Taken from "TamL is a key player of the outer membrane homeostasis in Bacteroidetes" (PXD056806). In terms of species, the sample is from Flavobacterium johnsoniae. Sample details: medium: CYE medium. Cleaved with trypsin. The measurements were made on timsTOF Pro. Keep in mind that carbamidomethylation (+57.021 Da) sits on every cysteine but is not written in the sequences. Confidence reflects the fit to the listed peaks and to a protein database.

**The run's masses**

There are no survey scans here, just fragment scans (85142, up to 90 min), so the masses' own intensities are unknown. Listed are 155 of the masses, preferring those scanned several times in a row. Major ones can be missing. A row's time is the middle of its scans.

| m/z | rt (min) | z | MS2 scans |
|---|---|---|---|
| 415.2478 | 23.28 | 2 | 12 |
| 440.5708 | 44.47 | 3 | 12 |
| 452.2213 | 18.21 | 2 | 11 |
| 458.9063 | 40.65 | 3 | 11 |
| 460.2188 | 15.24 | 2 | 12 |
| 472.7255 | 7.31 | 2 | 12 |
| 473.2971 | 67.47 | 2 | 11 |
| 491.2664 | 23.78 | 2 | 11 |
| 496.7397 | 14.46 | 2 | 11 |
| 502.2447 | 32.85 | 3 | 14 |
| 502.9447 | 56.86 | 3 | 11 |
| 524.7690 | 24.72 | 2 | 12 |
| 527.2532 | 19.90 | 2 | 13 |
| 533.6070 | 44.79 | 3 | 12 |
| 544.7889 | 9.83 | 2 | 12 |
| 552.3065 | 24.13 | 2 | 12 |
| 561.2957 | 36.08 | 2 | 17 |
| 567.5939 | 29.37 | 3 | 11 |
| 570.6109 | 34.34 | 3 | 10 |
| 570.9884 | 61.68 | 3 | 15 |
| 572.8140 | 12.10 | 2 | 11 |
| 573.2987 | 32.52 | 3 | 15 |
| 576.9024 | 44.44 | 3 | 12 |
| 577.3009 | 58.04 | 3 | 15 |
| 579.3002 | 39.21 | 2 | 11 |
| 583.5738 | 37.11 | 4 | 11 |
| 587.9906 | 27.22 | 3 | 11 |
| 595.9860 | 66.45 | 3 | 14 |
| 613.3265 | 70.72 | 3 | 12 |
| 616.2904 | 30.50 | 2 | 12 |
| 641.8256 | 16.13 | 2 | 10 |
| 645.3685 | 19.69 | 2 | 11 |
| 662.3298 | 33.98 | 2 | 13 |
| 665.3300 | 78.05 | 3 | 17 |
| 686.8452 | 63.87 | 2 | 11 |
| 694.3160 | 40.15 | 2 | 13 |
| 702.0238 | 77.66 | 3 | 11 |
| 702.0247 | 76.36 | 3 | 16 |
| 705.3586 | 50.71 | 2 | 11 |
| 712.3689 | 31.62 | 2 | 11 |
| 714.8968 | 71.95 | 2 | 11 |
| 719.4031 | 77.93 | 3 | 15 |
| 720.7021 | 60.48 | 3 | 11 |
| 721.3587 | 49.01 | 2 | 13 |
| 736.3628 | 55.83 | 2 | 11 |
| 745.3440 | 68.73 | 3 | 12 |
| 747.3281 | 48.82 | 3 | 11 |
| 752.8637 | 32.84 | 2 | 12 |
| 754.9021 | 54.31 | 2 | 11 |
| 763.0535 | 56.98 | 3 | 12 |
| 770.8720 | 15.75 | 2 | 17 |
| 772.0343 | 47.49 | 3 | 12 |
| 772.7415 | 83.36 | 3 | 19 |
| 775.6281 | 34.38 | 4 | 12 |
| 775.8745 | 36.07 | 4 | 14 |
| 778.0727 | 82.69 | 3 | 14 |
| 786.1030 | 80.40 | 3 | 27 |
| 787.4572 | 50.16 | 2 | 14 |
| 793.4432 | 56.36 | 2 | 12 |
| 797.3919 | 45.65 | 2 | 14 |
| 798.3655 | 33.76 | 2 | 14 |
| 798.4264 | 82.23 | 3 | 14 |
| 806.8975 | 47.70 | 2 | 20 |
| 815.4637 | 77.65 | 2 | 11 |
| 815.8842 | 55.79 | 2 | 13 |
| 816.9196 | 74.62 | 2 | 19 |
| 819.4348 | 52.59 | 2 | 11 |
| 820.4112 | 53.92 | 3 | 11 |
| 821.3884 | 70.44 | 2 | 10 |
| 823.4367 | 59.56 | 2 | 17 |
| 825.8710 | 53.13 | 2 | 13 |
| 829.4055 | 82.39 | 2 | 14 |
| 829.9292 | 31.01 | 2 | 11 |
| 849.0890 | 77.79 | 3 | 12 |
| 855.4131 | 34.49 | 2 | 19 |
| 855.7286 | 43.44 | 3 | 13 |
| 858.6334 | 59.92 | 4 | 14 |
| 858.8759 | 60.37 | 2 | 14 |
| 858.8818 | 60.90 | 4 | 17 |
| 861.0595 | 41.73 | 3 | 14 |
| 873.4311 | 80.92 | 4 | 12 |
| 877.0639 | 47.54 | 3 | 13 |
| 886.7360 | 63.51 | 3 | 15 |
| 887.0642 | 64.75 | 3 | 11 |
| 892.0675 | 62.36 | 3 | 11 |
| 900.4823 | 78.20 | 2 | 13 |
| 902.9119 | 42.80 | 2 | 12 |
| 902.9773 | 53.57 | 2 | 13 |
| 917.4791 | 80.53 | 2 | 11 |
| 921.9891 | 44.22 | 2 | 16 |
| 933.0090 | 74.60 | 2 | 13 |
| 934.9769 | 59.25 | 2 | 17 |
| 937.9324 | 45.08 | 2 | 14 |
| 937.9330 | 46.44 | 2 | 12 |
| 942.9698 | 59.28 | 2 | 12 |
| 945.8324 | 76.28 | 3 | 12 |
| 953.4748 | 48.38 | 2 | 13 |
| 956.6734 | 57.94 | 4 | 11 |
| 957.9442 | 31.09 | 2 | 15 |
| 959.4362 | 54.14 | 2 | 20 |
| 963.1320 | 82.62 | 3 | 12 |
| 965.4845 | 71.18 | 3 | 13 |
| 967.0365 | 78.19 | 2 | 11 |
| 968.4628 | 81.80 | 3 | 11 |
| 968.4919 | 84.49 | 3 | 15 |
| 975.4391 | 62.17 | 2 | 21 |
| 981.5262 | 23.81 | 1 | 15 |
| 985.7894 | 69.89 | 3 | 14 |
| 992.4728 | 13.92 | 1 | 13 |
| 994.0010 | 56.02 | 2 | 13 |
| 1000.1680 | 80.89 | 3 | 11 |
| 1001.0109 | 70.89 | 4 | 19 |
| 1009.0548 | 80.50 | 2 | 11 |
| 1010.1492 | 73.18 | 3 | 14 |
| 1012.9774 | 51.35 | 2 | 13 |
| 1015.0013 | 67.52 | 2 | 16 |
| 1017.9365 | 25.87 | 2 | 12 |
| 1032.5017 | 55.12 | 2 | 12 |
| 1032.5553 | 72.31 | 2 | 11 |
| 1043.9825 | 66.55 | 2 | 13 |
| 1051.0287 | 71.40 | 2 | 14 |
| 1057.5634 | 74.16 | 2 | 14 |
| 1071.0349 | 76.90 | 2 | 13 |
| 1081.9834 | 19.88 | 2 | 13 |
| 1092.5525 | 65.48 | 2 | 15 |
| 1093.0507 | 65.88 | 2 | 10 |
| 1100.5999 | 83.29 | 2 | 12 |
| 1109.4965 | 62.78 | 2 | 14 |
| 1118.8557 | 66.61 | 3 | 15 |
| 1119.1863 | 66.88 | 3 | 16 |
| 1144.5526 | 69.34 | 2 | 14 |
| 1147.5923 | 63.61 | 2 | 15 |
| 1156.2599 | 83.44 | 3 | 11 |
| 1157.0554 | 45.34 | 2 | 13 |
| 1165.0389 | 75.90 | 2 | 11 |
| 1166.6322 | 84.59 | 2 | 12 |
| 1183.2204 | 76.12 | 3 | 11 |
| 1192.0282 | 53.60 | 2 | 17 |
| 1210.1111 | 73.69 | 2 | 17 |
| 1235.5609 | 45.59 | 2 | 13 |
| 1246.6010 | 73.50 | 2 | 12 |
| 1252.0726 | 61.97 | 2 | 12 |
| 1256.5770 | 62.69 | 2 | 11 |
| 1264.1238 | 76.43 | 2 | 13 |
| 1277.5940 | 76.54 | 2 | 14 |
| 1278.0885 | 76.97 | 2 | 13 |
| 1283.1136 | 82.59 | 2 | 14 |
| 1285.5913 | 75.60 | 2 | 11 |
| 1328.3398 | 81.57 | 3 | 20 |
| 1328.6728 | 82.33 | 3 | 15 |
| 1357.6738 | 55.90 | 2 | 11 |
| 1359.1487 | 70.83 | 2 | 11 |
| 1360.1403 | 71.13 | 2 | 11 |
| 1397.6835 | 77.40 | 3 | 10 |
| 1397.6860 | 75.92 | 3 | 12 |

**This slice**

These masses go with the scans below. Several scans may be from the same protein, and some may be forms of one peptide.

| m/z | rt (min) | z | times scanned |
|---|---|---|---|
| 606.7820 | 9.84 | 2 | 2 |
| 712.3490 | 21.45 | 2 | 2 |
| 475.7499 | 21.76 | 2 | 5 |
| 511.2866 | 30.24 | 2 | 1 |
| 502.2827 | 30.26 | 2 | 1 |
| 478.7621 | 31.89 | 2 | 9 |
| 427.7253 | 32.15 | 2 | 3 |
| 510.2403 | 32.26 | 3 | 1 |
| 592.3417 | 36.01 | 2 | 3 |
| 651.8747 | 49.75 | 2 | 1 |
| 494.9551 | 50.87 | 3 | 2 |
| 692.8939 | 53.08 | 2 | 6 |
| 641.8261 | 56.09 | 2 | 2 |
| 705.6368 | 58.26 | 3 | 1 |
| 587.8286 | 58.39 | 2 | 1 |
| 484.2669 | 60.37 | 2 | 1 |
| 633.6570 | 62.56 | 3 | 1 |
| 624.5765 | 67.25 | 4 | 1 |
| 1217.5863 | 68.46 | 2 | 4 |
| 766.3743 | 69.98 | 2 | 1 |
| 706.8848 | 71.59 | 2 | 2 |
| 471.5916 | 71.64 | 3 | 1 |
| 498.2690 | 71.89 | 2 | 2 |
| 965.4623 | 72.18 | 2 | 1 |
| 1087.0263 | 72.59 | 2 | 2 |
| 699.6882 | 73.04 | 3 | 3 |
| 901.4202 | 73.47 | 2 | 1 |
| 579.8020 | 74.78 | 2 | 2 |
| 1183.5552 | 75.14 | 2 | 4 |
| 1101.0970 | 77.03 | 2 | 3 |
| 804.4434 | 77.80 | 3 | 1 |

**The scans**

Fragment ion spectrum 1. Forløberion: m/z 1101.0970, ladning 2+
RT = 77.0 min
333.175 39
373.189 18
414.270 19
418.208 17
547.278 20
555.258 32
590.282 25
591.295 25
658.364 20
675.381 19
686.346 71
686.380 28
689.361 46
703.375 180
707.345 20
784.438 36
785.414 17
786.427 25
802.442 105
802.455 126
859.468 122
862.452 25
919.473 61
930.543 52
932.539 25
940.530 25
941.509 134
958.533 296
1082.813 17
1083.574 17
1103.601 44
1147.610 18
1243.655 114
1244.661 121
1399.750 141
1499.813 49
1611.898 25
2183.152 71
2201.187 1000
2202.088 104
Peptide: FNGVTALVGVPNIGVETSIGEK (good)
Marked peaks: 333.175 [y3]; 418.208 [b4]; 675.381 [a7]; 686.346 [b7-NH3]; 703.375 [b7]; 784.438 [b8-H2O]; 785.414 [b8-NH3]; 802.442 [b8]; 859.468 [b9]; 862.452 [y8]; 919.473 [y9]; 930.543 [a10]; 940.530 [b10-H2O]; 941.509 [b10-NH3]; 958.533 [b10]; 1243.655 [y12]; 1244.661 [y12+i]; 1399.750 [y14]; 1611.898 [y16]; 2201.187 [parent]

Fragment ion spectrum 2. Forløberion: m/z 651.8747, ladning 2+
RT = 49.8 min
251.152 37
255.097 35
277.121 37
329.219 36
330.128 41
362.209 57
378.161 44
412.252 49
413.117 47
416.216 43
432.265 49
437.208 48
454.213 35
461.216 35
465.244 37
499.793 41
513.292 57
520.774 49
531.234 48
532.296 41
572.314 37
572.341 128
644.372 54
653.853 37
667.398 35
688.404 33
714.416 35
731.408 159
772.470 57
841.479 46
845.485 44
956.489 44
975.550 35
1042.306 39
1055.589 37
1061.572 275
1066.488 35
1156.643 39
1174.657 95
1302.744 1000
Peptide: KISMASIPLTNK (firm)
Marked peaks: 329.219 [b3]; 362.209 [y3]; 513.292 [b5-H2O]; 572.341 [y5]; 731.408 [b7]; 772.470 [y7]; 1061.572 [y10]; 1156.643 [b11]; 1174.657 [y11]; 1302.744 [parent]

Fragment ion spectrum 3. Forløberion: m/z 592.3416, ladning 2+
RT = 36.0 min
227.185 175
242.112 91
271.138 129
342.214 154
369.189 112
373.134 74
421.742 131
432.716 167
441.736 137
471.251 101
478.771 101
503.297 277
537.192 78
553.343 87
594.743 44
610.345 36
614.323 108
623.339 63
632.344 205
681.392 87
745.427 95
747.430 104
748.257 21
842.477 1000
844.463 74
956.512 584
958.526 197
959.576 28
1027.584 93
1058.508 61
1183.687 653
Peptide: VKNPLENTLR (firm)
Marked peaks: 342.214 [b3]; 421.742 [y7²⁺]; 478.771 [y8²⁺]; 503.297 [y4]; 614.323 [y5-H2O]; 632.344 [y5]; 681.392 [b6]; 745.427 [y6]; 842.477 [y7]; 956.512 [y8]; 1183.687 [parent]

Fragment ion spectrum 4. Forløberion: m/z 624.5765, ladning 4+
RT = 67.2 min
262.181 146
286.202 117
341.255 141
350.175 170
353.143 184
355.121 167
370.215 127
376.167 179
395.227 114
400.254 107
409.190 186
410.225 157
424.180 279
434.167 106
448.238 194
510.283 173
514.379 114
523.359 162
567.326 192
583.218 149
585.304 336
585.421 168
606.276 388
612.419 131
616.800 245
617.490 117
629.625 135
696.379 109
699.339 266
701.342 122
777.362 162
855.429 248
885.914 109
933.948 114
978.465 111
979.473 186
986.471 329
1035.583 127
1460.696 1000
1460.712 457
Peptide: KVIIS[-18.0106]APSADAPMFVMGVNHETAK (speculative) or KVIISAPS[-18.0106]ADAPMFVMGVNHETAK (speculative) or KVIISAPSAD[-18.0106]APMFVMGVNHETAK (speculative)
Same sequence; the site is what is uncertain.
Marked peaks for the leading candidate: 262.181 [b5²⁺]; 341.255 [b3]; 350.175 [y6²⁺]; 376.167 [internal PMF]; 448.238 [y4]; 523.359 [b5]; 585.304 [y5]; 606.276 [internal PMFVM]; 616.800 [y11²⁺]; 699.339 [y6]; 855.429 [y8]; 978.465 [y19-NH3²⁺]; 986.471 [y9]; 1035.583 [b11]; 1460.696 [y13]

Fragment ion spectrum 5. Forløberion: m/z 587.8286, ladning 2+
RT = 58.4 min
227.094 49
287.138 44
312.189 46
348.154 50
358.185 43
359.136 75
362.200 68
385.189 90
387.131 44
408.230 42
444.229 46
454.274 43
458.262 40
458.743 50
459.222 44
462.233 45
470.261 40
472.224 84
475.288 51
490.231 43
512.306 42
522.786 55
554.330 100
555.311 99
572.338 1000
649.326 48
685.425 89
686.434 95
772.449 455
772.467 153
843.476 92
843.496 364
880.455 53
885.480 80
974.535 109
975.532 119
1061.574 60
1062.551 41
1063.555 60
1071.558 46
Compared with scan 2, the neutral mass is about 128.09 Da lighter. The peaks in common include scan 2's y3, y5 and y10.
Peptide: ISMASIPLTNK (firm)
Marked peaks: 362.200 [y3]; 385.189 [b4-H2O]; 458.262 [y4-NH3]; 472.224 [b5-H2O]; 475.288 [y4]; 490.231 [b5]; 554.330 [y5-H2O]; 555.311 [y5-NH3]; 572.338 [y5]; 685.425 [y6]; 772.449 [y7]; 843.496 [y8]; 974.535 [y9]; 975.532 [y9+i]; 1061.574 [y10]

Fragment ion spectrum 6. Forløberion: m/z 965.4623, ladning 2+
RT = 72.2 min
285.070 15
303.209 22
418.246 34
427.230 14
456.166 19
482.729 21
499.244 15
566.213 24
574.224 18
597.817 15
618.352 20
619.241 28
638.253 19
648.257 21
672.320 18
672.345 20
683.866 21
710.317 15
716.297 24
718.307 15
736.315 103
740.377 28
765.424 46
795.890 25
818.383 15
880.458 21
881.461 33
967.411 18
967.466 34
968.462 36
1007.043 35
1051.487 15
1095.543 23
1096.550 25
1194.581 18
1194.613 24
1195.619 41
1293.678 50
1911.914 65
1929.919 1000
Peptide: GYTEDAVVSQDFISDKR (firm)
Marked peaks: 303.209 [y2]; 418.246 [y3]; 566.213 [b5]; 597.817 [y10²⁺]; 618.352 [y5]; 619.241 [b6-H2O]; 718.307 [b7-H2O]; 736.315 [b7]; 740.377 [y13²⁺]; 765.424 [y6]; 795.890 [y14-H2O²⁺]; 880.458 [y7]; 1095.543 [y9]; 1096.550 [y9+i]; 1194.613 [y10]; 1293.678 [y11]; 1929.919 [parent]

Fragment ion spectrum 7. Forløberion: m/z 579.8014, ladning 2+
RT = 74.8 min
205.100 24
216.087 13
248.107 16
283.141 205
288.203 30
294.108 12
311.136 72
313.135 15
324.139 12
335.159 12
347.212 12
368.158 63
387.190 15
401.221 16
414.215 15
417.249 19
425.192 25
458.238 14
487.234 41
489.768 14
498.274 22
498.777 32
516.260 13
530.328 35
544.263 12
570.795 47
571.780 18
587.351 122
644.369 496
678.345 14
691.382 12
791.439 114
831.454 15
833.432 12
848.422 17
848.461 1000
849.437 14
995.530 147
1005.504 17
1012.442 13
Peptide: YFGFGGIELR (firm)
Marked peaks: 283.141 [a2]; 288.203 [y2]; 311.136 [b2]; 368.158 [b3]; 417.249 [y3]; 498.274 [y9²⁺]; 530.328 [y4]; 570.795 [parent-H2O²⁺]; 587.351 [y5]; 644.369 [y6]; 791.439 [y7]; 848.461 [y8]; 995.530 [y9]

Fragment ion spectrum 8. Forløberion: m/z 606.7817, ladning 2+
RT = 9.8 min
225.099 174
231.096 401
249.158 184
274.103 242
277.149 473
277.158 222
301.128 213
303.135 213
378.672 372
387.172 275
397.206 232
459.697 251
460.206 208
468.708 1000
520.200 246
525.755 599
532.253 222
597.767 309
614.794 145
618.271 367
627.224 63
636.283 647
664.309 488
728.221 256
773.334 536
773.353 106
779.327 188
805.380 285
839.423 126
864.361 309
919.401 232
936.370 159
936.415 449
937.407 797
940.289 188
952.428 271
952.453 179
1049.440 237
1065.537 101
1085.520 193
Peptide: YIYHSDGTEK (firm)
Marked peaks: 225.099 [internal HS]; 231.096 [internal TE]; 249.158 [a2]; 274.103 [internal DGT]; 277.158 [b2]; 301.128 [internal YH]; 387.172 [y7²⁺]; 459.697 [y8-H2O²⁺]; 460.206 [b8-H2O²⁺]; 468.708 [y8²⁺]; 597.767 [parent-H2O²⁺]; 618.271 [y6-H2O]; 636.283 [y6]; 664.309 [b5]; 773.334 [y7]; 779.327 [b6]; 919.401 [b8-H2O]; 936.415 [y8]; 937.407 [b8]

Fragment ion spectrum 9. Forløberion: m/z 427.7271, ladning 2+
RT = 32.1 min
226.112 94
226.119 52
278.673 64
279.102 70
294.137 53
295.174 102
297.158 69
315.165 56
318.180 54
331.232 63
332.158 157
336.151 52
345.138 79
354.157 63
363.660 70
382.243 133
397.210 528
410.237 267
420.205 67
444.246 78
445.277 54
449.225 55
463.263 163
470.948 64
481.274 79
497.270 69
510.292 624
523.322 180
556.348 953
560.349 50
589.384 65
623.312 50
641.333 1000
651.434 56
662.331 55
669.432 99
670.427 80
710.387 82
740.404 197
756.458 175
Peptide: GGVMISYK (firm)
Marked peaks: 397.210 [y3]; 510.292 [y4]; 623.312 [y5-H2O]; 641.333 [y5]; 740.404 [y6]

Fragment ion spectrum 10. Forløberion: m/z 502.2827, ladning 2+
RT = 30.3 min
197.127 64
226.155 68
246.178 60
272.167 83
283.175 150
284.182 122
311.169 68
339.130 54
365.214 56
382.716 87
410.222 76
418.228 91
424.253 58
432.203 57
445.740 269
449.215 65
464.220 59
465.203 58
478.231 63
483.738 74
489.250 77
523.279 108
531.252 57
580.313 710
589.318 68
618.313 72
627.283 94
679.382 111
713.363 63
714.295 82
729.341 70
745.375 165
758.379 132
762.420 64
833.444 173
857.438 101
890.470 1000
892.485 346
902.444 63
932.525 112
Peptide: LGAT[-18.0106]VGYNVK (good)
Marked peaks: 246.178 [y2]; 311.169 [internal GAT[-18.0106]V]; 424.253 [b5]; 445.740 [y9²⁺]; 523.279 [y4]; 580.313 [y5]; 679.382 [y6]; 745.375 [y7-NH3]; 758.379 [b8]; 762.420 [y7]; 833.444 [y8]; 857.438 [b9]; 890.470 [y9]

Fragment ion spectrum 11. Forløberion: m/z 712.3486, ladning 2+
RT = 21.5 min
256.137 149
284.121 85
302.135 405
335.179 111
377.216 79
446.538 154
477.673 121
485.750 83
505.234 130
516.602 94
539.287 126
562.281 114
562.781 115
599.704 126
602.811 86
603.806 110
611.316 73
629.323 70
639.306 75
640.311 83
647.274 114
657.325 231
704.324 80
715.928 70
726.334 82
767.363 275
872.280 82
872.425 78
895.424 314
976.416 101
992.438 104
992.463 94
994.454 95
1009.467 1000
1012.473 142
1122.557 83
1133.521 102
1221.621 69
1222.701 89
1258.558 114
Peptide: DSVINQNNYTQK (firm)
Marked peaks: 284.121 [b3-H2O]; 302.135 [b3]; 505.234 [y8²⁺]; 539.287 [y4]; 602.811 [y10-NH3²⁺]; 611.316 [y10²⁺]; 629.323 [a6]; 639.306 [b6-H2O]; 657.325 [b6]; 767.363 [y6]; 895.424 [y7]; 992.438 [y8-NH3]; 1009.467 [y8]; 1122.557 [y9]; 1221.621 [y10]

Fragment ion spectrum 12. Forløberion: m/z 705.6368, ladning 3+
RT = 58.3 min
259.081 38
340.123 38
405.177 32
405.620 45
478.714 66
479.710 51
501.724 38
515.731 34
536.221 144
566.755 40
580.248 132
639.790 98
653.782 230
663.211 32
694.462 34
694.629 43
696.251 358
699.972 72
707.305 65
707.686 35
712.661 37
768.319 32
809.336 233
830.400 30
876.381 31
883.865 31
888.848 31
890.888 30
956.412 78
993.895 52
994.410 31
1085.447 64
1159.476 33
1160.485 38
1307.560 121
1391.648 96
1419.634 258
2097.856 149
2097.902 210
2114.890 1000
Peptide: KDEYHEVEEFICNSCR (good)
Marked peaks: 340.123 [y5-NH3²⁺]; 405.177 [y6²⁺]; 478.714 [y7²⁺]; 515.731 [b8²⁺]; 536.221 [y4]; 580.248 [b9²⁺]; 653.782 [b10²⁺]; 696.251 [y5]; 699.972 [parent-NH3³⁺]; 809.336 [y6]; 890.888 [b14²⁺]; 956.412 [y7]; 993.895 [y15²⁺]; 1085.447 [y8]; 1159.476 [b9]; 1160.485 [b9+i]; 1391.648 [a11]; 1419.634 [b11]; 2114.890 [parent]

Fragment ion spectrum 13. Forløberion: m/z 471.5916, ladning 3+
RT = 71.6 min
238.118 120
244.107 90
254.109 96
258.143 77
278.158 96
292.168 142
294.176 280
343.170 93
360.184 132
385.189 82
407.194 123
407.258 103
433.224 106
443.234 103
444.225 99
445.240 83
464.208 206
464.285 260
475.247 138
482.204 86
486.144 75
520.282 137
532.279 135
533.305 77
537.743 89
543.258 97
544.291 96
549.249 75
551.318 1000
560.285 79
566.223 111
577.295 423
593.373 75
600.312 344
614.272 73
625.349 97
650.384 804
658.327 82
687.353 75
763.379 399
Peptide: YKDIGWVSGIFK (firm)
Marked peaks: 244.107 [internal GW]; 258.143 [internal SGI]; 292.168 [b2]; 294.176 [y2]; 407.194 [b3]; 407.258 [y3]; 464.285 [y4]; 475.247 [b8²⁺]; 520.282 [b4]; 533.305 [y5-H2O]; 551.318 [y5]; 560.285 [b10²⁺]; 577.295 [b5]; 625.349 [y11²⁺]; 650.384 [y6]; 763.379 [b6]

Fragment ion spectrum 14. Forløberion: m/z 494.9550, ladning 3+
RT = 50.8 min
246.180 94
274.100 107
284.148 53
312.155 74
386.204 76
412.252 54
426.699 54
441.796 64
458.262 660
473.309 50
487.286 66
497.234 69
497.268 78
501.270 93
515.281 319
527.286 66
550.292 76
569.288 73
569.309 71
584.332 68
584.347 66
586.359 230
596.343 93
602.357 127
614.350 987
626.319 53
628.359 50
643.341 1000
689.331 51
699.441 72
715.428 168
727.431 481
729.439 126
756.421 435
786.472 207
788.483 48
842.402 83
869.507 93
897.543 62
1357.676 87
Peptide: KGSEIVLIGQPDVK (firm)
Marked peaks: 246.180 [y2]; 312.155 [internal PDV]; 412.252 [b8-NH3²⁺]; 458.262 [y4]; 487.286 [a5]; 497.268 [b5-H2O]; 515.281 [b5]; 569.288 [y5-NH3]; 586.359 [a6]; 596.343 [b6-H2O]; 614.350 [b6]; 626.319 [y6-NH3]; 643.341 [y6]; 699.441 [a7]; 727.431 [b7]; 756.421 [y7]; 869.507 [y8]; 897.543 [b9]

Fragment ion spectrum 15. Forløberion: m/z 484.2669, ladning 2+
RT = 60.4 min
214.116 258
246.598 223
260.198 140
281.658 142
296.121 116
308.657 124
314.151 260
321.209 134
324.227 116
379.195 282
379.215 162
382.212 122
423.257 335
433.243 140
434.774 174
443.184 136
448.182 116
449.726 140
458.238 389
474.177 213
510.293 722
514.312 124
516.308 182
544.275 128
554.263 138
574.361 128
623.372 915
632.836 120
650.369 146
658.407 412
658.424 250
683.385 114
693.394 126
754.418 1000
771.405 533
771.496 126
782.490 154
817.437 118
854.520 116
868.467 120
Compared with scan 9, this peptide measures about 113.08 Da heavier. Moved by the same mass: scan 9's y3 to 510.293 (y4 here), y4 to 623.372 (y5 here), y5 to 754.418 (y6 here).
Peptide: GGVMISYKL (firm)
Marked peaks: 214.116 [b3]; 260.198 [y2]; 379.195 [internal SYK]; 423.257 [y3]; 458.238 [b5]; 510.293 [y4]; 623.372 [y5]; 754.418 [y6]

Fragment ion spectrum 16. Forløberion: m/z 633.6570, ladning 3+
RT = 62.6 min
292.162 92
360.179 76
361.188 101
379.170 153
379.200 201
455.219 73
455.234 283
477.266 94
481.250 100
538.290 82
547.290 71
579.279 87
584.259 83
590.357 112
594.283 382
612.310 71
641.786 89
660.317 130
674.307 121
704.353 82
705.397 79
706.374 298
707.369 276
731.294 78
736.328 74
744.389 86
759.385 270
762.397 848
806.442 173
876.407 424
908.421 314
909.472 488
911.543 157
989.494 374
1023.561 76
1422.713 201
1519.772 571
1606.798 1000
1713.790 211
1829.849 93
Peptide: no peptide assigned
Part of the spectrum fits: YKSPIDGDIFGDIDKSK, charge 3, m/z 633.33; its peaks: 379.200 [b3]; 477.266 [y4]; 762.397 [y7]; 876.407 [b8]; 909.472 [y8]; 989.494 [b9]; 1422.713 [y13]; 1519.772 [y14]; 1606.798 [y15]

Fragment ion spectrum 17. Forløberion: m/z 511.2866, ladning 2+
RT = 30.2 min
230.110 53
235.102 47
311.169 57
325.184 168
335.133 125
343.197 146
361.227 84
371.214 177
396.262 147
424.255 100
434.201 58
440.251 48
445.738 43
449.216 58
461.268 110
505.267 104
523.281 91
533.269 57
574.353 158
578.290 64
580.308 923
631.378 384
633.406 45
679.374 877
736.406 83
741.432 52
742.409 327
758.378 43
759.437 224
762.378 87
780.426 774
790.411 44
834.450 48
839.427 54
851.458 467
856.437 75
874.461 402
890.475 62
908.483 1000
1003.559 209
Compared with scan 10, this peptide measures about 18.01 Da heavier. The peaks in common include scan 10's y4, y5 and y6. Shifted by that mass: that scan's y7 to 780.426, y8 to 851.458, y9 to 908.483.
Peptide: LGATVGYNVK (firm)
Marked peaks: 325.184 [b4-H2O]; 335.133 [internal GYN]; 343.197 [b4]; 424.255 [b5-H2O]; 434.201 [internal VGYN]; 445.738 [y9-H2O²⁺]; 523.281 [y4]; 580.308 [y5]; 679.374 [y6]; 758.378 [b8-H2O]; 780.426 [y7]; 851.458 [y8]; 890.475 [y9-H2O]; 908.483 [y9]
Probable co-eluting peptide: FDQGINSIK, charge 2, m/z 511.27; its peaks: 461.268 [y4]; 574.353 [y5]; 631.378 [y6]; 759.437 [y7]; 874.461 [y8]

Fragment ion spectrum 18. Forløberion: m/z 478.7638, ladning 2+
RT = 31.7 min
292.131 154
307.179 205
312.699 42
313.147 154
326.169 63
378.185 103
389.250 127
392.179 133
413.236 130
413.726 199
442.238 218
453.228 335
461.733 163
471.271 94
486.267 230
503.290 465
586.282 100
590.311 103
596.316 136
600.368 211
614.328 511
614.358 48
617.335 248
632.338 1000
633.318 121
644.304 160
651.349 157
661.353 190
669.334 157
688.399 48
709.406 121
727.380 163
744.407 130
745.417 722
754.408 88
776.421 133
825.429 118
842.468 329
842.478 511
Compared with scan 3, this peptide measures about 227.16 Da lighter. Recurring here: scan 3's y4, y5, y6 and y7.
Peptide: NPLENTLR (firm)
Marked peaks: 307.179 [b3-H2O]; 389.250 [y3]; 486.267 [y4-NH3]; 503.290 [y4]; 614.328 [y5-H2O]; 632.338 [y5]; 745.417 [y6]; 842.478 [y7]

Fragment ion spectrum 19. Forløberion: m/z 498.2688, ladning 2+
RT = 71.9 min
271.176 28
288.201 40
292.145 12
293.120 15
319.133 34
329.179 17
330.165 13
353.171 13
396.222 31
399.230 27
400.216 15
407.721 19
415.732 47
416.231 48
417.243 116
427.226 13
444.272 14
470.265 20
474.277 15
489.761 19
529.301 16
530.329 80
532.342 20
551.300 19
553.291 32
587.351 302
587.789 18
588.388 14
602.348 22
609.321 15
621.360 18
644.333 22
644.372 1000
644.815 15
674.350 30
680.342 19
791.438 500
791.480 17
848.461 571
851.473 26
Compared with scan 7, this peptide measures about 163.07 Da lighter. Shared peaks include scan 7's y2, y3, y4, y5, y6, y7 and y8.
Peptide: FGFGGIELR (firm)
Marked peaks: 271.176 [y2-NH3]; 288.201 [y2]; 396.222 [y7²⁺]; 399.230 [y3-H2O]; 400.216 [y3-NH3]; 415.732 [y8-H2O²⁺]; 416.231 [y8-H2O²⁺+i]; 417.243 [y3]; 489.761 [parent-NH3²⁺]; 530.329 [y4]; 587.351 [y5]; 644.372 [y6]; 791.438 [y7]; 848.461 [y8]

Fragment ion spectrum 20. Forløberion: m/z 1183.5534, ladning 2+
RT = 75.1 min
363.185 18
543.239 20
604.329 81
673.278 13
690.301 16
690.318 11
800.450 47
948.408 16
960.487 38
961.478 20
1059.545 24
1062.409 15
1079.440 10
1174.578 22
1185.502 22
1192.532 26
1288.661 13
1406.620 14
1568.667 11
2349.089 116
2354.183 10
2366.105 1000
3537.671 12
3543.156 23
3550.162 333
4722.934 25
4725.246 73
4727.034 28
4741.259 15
Peptide: AIDNEFSGNMIDVCPVGALTDK (good)
Marked peaks: 363.185 [y3]; 543.239 [b5]; 604.329 [y6]; 673.278 [b6-NH3]; 690.301 [b6]; 800.450 [y8]; 948.408 [b9]; 960.487 [y9]; 1059.545 [y10]; 1062.409 [b10-NH3]; 1079.440 [b10]; 1174.578 [y11]; 1192.532 [b11]; 1406.620 [b13]; 2366.105 [parent]

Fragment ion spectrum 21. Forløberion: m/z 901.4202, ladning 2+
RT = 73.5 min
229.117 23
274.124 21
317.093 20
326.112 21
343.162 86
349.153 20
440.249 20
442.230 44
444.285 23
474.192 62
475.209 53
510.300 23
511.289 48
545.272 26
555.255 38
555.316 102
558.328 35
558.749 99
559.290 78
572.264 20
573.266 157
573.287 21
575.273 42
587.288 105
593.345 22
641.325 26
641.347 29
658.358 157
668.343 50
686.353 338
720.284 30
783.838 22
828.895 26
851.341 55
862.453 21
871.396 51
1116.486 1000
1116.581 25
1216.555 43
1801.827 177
Peptide: MIGGDLVPPAMCYYSK (tentative)
Marked peaks: 229.117 [internal DL]; 343.162 [internal IGGD]; 558.749 [y9²⁺]; 559.290 [a6]; 587.288 [b6]; 658.358 [a7]; 668.343 [b7-H2O]; 686.353 [b7]; 720.284 [internal PPAMCY]; 851.341 [y6]; 862.453 [b9-H2O]; 1116.486 [y9]; 1801.827 [parent]

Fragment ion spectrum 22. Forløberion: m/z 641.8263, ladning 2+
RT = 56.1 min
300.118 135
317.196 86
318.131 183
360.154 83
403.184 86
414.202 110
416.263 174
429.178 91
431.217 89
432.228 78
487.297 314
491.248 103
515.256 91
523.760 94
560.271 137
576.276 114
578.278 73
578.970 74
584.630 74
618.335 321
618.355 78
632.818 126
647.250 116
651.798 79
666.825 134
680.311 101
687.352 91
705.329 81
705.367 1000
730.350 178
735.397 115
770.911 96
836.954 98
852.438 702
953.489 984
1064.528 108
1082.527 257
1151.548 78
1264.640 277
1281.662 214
Peptide: LSETFSMAVAAR (firm)
Marked peaks: 300.118 [internal SET-H2O]; 317.196 [y3]; 318.131 [internal SET]; 416.263 [y4]; 431.217 [b4]; 487.297 [y5]; 560.271 [b5-H2O]; 576.276 [y11-H2O²⁺]; 578.278 [b5]; 618.335 [y6]; 632.818 [parent-H2O²⁺]; 687.352 [y7-H2O]; 705.367 [y7]; 852.438 [y8]; 953.489 [y9]; 1064.528 [y10-H2O]; 1082.527 [y10]; 1151.548 [y11-H2O]

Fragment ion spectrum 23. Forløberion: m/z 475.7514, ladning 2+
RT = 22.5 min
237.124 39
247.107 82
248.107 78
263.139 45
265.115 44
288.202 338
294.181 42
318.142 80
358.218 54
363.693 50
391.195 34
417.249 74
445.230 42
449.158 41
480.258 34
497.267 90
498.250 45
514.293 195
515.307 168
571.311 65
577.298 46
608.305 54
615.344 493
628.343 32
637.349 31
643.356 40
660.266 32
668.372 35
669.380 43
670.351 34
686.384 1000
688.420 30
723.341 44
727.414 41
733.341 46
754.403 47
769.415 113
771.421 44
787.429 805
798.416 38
Peptide: YTATPEIR (firm)
Marked peaks: 237.124 [a2]; 247.107 [b2-H2O]; 265.115 [b2]; 288.202 [y2]; 318.142 [b3-H2O]; 417.249 [y3]; 497.267 [y4-NH3]; 514.293 [y4]; 615.344 [y5]; 668.372 [y6-H2O]; 686.384 [y6]; 769.415 [y7-H2O]; 787.429 [y7]

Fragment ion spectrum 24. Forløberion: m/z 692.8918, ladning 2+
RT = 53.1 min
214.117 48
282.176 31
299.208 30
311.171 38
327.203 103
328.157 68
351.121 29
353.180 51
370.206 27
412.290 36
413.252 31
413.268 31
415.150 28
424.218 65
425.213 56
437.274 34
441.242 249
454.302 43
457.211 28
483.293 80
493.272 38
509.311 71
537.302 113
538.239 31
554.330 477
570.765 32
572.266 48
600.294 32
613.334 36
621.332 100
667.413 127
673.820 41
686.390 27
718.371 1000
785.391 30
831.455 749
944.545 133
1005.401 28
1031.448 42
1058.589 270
Peptide: AAAINIIPSSTGAAK (good)
Marked peaks: 214.117 [b3]; 299.208 [a4]; 327.203 [b4]; 370.206 [internal AAIN]; 413.252 [a5]; 424.218 [b5-NH3]; 441.242 [b5]; 454.302 [internal INII]; 537.302 [b6-NH3]; 554.330 [b6]; 613.334 [y13-NH3²⁺]; 621.332 [y7]; 667.413 [b7]; 718.371 [y8]; 831.455 [y9]; 944.545 [y10]; 1058.589 [y11]

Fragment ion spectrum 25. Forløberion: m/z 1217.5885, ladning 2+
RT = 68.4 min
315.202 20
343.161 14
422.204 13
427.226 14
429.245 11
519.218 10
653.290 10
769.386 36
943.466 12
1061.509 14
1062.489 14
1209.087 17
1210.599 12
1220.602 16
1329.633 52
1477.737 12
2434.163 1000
Peptide: AAGLGDQGVATSSDVFSQQWNPAK (tentative)
Marked peaks: 315.202 [y3]; 429.245 [y4]; 653.290 [b8-NH3]; 769.386 [b9]; 1061.509 [y20²⁺]; 1209.087 [parent-NH3²⁺]; 1329.633 [b15]; 2434.163 [parent]

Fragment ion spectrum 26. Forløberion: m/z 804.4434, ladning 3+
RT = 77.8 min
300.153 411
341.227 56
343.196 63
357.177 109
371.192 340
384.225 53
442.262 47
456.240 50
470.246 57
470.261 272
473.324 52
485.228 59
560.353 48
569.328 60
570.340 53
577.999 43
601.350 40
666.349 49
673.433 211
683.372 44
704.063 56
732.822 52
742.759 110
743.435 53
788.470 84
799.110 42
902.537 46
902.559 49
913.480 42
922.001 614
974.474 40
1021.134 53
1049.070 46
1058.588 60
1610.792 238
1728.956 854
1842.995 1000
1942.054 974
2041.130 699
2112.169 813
Peptide: DAIAVVNPTSGSVEGILDLSGLRK (good)
Marked peaks: 300.153 [b3]; 343.196 [a4]; 371.192 [b4]; 384.225 [internal AVVN]; 470.261 [b5]; 473.324 [y4]; 560.353 [y5]; 569.328 [b6]; 666.349 [b7-NH3]; 673.433 [y6]; 683.372 [b7]; 788.470 [y7]; 913.480 [y18-NH3²⁺]; 922.001 [y18²⁺]; 1728.956 [y17]; 1842.995 [y18]; 1942.054 [y19]; 2041.130 [y20]; 2112.169 [y21]

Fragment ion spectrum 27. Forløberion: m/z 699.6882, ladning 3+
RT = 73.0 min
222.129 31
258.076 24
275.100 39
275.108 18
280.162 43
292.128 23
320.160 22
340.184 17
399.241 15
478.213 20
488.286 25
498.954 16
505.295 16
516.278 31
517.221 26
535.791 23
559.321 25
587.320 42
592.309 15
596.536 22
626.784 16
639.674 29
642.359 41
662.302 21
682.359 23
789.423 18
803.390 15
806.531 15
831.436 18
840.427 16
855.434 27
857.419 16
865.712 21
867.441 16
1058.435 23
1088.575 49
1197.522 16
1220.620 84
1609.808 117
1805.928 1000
Peptide: YQPVTFAAMEGIFHTEKK (good)
Marked peaks: 275.100 [b2-NH3]; 292.128 [b2]; 320.160 [internal TFA]; 505.295 [y4]; 535.791 [y9-H2O²⁺]; 587.320 [internal PVTFAA]; 642.359 [y5]; 789.423 [y6]; 1088.575 [y9]; 1609.808 [y14]; 1805.928 [y16]

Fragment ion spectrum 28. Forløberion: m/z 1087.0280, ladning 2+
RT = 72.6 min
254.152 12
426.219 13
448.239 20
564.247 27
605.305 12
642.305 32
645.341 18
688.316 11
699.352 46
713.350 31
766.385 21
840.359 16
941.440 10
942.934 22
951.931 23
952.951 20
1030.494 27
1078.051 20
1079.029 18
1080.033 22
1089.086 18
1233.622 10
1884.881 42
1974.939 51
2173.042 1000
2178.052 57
Peptide: ISAPSADAPMFVMGVNHETAK (good)
Marked peaks: 254.152 [b3-H2O]; 448.239 [y4]; 642.305 [b7]; 699.352 [y6]; 713.350 [b8]; 766.385 [y14²⁺]; 941.440 [b10]; 942.934 [y18-NH3²⁺]; 1030.494 [y20²⁺]; 1884.881 [y18-NH3]; 2173.042 [parent]

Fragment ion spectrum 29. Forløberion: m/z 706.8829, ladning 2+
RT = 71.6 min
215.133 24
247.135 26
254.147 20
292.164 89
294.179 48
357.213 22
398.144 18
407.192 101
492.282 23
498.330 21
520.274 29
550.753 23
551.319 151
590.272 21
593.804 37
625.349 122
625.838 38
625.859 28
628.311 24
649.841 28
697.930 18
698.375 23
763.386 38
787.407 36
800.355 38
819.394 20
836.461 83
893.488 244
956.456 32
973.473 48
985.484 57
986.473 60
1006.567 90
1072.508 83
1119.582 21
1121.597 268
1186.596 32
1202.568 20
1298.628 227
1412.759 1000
The same neutral mass as scan 13, at another charge and at about the same time. Shared peaks include that scan's b2, b3, b4, b6, y2, y5 and y11²⁺.
Peptide: YKDIGWVSGIFK (firm)
Marked peaks: 292.164 [b2]; 294.179 [y2]; 357.213 [internal KDI]; 407.192 [b3]; 492.282 [a4]; 520.274 [b4]; 551.319 [y5]; 625.349 [y11²⁺]; 698.375 [parent-NH3²⁺]; 763.386 [b6]; 836.461 [y7]; 893.488 [y8]; 1006.567 [y9]; 1119.582 [b10]; 1121.597 [y10]; 1412.759 [parent]

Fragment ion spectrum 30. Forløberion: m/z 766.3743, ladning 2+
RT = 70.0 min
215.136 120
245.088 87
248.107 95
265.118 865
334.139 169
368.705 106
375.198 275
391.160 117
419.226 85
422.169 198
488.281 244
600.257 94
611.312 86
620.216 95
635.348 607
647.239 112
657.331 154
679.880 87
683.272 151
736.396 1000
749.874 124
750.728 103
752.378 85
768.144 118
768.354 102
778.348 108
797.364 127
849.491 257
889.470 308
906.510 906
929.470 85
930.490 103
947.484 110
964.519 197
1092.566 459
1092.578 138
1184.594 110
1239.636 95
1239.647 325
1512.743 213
Peptide: EYFGEGITFINNK (firm)
Marked peaks: 265.118 [a2]; 334.139 [internal FGE]; 368.705 [y6²⁺]; 375.198 [y3]; 391.160 [internal FGEG]; 419.226 [internal GITF]; 422.169 [b3-H2O]; 488.281 [y4]; 611.312 [y11-H2O²⁺]; 635.348 [y5]; 683.272 [b6]; 736.396 [y6]; 778.348 [b7-H2O]; 849.491 [y7]; 889.470 [y8-NH3]; 906.510 [y8]; 1092.566 [y10]; 1239.636 [y11]

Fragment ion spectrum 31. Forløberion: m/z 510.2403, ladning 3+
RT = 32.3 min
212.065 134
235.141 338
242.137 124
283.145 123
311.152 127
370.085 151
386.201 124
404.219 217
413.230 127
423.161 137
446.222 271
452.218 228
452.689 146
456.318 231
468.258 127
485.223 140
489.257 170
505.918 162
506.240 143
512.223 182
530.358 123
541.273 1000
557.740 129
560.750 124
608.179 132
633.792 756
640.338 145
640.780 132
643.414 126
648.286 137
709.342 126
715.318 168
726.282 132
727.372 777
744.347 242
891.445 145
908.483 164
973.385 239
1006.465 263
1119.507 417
Peptide: VYFNDYSVHQEK (firm)
Marked peaks: 235.141 [a2]; 386.201 [y3-H2O]; 404.219 [y3]; 506.240 [b4-H2O]; 541.273 [y4]; 633.792 [y10²⁺]; 640.338 [y5]; 715.318 [y11²⁺]; 727.372 [y6]; 1119.507 [y9]

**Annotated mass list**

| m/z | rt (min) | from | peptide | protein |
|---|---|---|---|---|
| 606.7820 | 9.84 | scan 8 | YIYHSDGTEK | Glutamine cyclotransferase (A5FB48) |
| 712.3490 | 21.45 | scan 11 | DSVINQNNYTQK | NADH dehydrogenase subunit G (A0A1M6QB21) |
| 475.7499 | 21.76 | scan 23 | YTATPEIR | DUF3575 domain-containing protein (A5FEB5) |
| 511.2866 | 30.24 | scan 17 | LGATVGYNVK | DUF3575 domain-containing protein (A5FEB5) |
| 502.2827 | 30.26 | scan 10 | LGAT[-18.0106]VGYNVK | DUF3575 domain-containing protein (A5FEB5) |
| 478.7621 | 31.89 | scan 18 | NPLENTLR | Type IX secretion system protein PorV domain-containing protein (A0A1M5GEL9) |
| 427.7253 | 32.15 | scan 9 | GGVMISYK | DUF3575 domain-containing protein (A5FEB5) |
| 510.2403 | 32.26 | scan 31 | VYFNDYSVHQEK | DUF3570 domain-containing protein (A5FDE8) |
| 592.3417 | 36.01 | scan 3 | VKNPLENTLR | Type IX secretion system protein PorV domain-containing protein (A0A1M5GEL9) |
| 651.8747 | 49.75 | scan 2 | KISMASIPLTNK | NADH dehydrogenase subunit G (A0A1M6QB21) |
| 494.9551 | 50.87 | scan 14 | KGSEIVLIGQPDVK | Cytochrome bd-I ubiquinol oxidase subunit 1 apoprotein (A0A1M5JAS4) |
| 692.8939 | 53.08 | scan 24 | AAAINIIPSSTGAAK | Glyceraldehyde-3-phosphate dehydrogenase (A0A1M6XR97) |
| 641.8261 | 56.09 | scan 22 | LSETFSMAVAAR | Type IX secretion system protein PorV domain-containing protein (A0A1M5GEL9) |
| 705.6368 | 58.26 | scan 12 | KDEYHEVEEFICNSCR | NADH dehydrogenase subunit G (A0A1M6QB21) |
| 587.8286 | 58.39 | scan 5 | ISMASIPLTNK | NADH dehydrogenase subunit G (A0A1M6QB21) |
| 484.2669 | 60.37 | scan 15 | GGVMISYKL | DUF3575 domain-containing protein (A5FEB5) |
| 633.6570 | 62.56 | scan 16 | unassigned | - |
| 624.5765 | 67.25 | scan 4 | KVIIS[-18.0106]APSADAPMFVMGVNHETAK (only a guess) | Glyceraldehyde-3-phosphate dehydrogenase (A0A1M6XR97), if the peptide is right |
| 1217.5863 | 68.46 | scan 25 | AAGLGDQGVATSSDVFSQQWNPAK (uncertain) | Type IX secretion system protein PorV domain-containing protein (A0A1M5GEL9), if the peptide is right |
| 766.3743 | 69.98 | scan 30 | EYFGEGITFINNK | Glutamine cyclotransferase (A5FB48) |
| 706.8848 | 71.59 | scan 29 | YKDIGWVSGIFK | Type IX secretion system protein PorV domain-containing protein (A0A1M5GEL9) |
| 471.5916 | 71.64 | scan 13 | YKDIGWVSGIFK | Type IX secretion system protein PorV domain-containing protein (A0A1M5GEL9) |
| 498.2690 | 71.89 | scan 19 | FGFGGIELR | Type IX secretion system protein PorV domain-containing protein (A0A1M5GEL9) |
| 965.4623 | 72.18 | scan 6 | GYTEDAVVSQDFISDKR | Glyceraldehyde-3-phosphate dehydrogenase (A0A1M6XR97) |
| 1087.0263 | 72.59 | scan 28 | ISAPSADAPMFVMGVNHETAK | Glyceraldehyde-3-phosphate dehydrogenase (A0A1M6XR97) |
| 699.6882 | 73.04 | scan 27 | YQPVTFAAMEGIFHTEKK | Cytochrome bd-I ubiquinol oxidase subunit 1 apoprotein (A0A1M5JAS4) |
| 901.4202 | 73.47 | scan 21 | MIGGDLVPPAMCYYSK (uncertain) | NADH dehydrogenase subunit G (A0A1M6QB21), if the peptide is right |
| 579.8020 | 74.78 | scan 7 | YFGFGGIELR | Type IX secretion system protein PorV domain-containing protein (A0A1M5GEL9) |
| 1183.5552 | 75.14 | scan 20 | AIDNEFSGNMIDVCPVGALTDK | NADH dehydrogenase subunit G (A0A1M6QB21) |
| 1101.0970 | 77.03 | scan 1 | FNGVTALVGVPNIGVETSIGEK | DUF3575 domain-containing protein (A5FEB5) |
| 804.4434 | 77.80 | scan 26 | DAIAVVNPTSGSVEGILDLSGLRK | Glutamine cyclotransferase (A5FB48) |

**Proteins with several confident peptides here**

- Scans 1, 9, 10, 15, 17 and 23: 5 peptides of DUF3575 domain-containing protein (Fjoh_3440, A5FEB5). These scans cover residues 24-45, 69-76, 118-127 and 176-184 of its 184 residues.
- Scans 2, 5, 11, 12 and 20: 5 peptides of NADH dehydrogenase subunit G (SAMN05444388_101710, A0A1M6QB21). These scans cover residues 194-215, 260-275, 295-306 and 328-339 of its 342 residues. Scan 21 may belong here too.
- Scans 3, 7, 13, 18, 19, 22 and 29: 6 peptides of Type IX secretion system protein PorV domain-containing protein (SAMN05444388_101379, A0A1M5GEL9). These scans cover residues 112-121, 148-159, 295-306 and 379-388 of its 402 residues. Scan 25 may belong here too.
- Scans 6, 24 and 28: 3 peptides of Glyceraldehyde-3-phosphate dehydrogenase (SAMN05444388_10260, A0A1M6XR97). These scans cover residues 120-140, 200-214 and 274-290 of its 334 residues. Scan 4 may belong here too.
- Scans 8, 26 and 30: 3 peptides of Glutamine cyclotransferase (Fjoh_4569, A5FB48). These scans cover residues 179-191, 233-242 and 287-310 of its 349 residues.
- Scans 14 and 27: 2 peptides of Cytochrome bd-I ubiquinol oxidase subunit 1 apoprotein (SAMN05444388_102450, A0A1M5JAS4). These scans cover residues 261-291 of its 461 residues.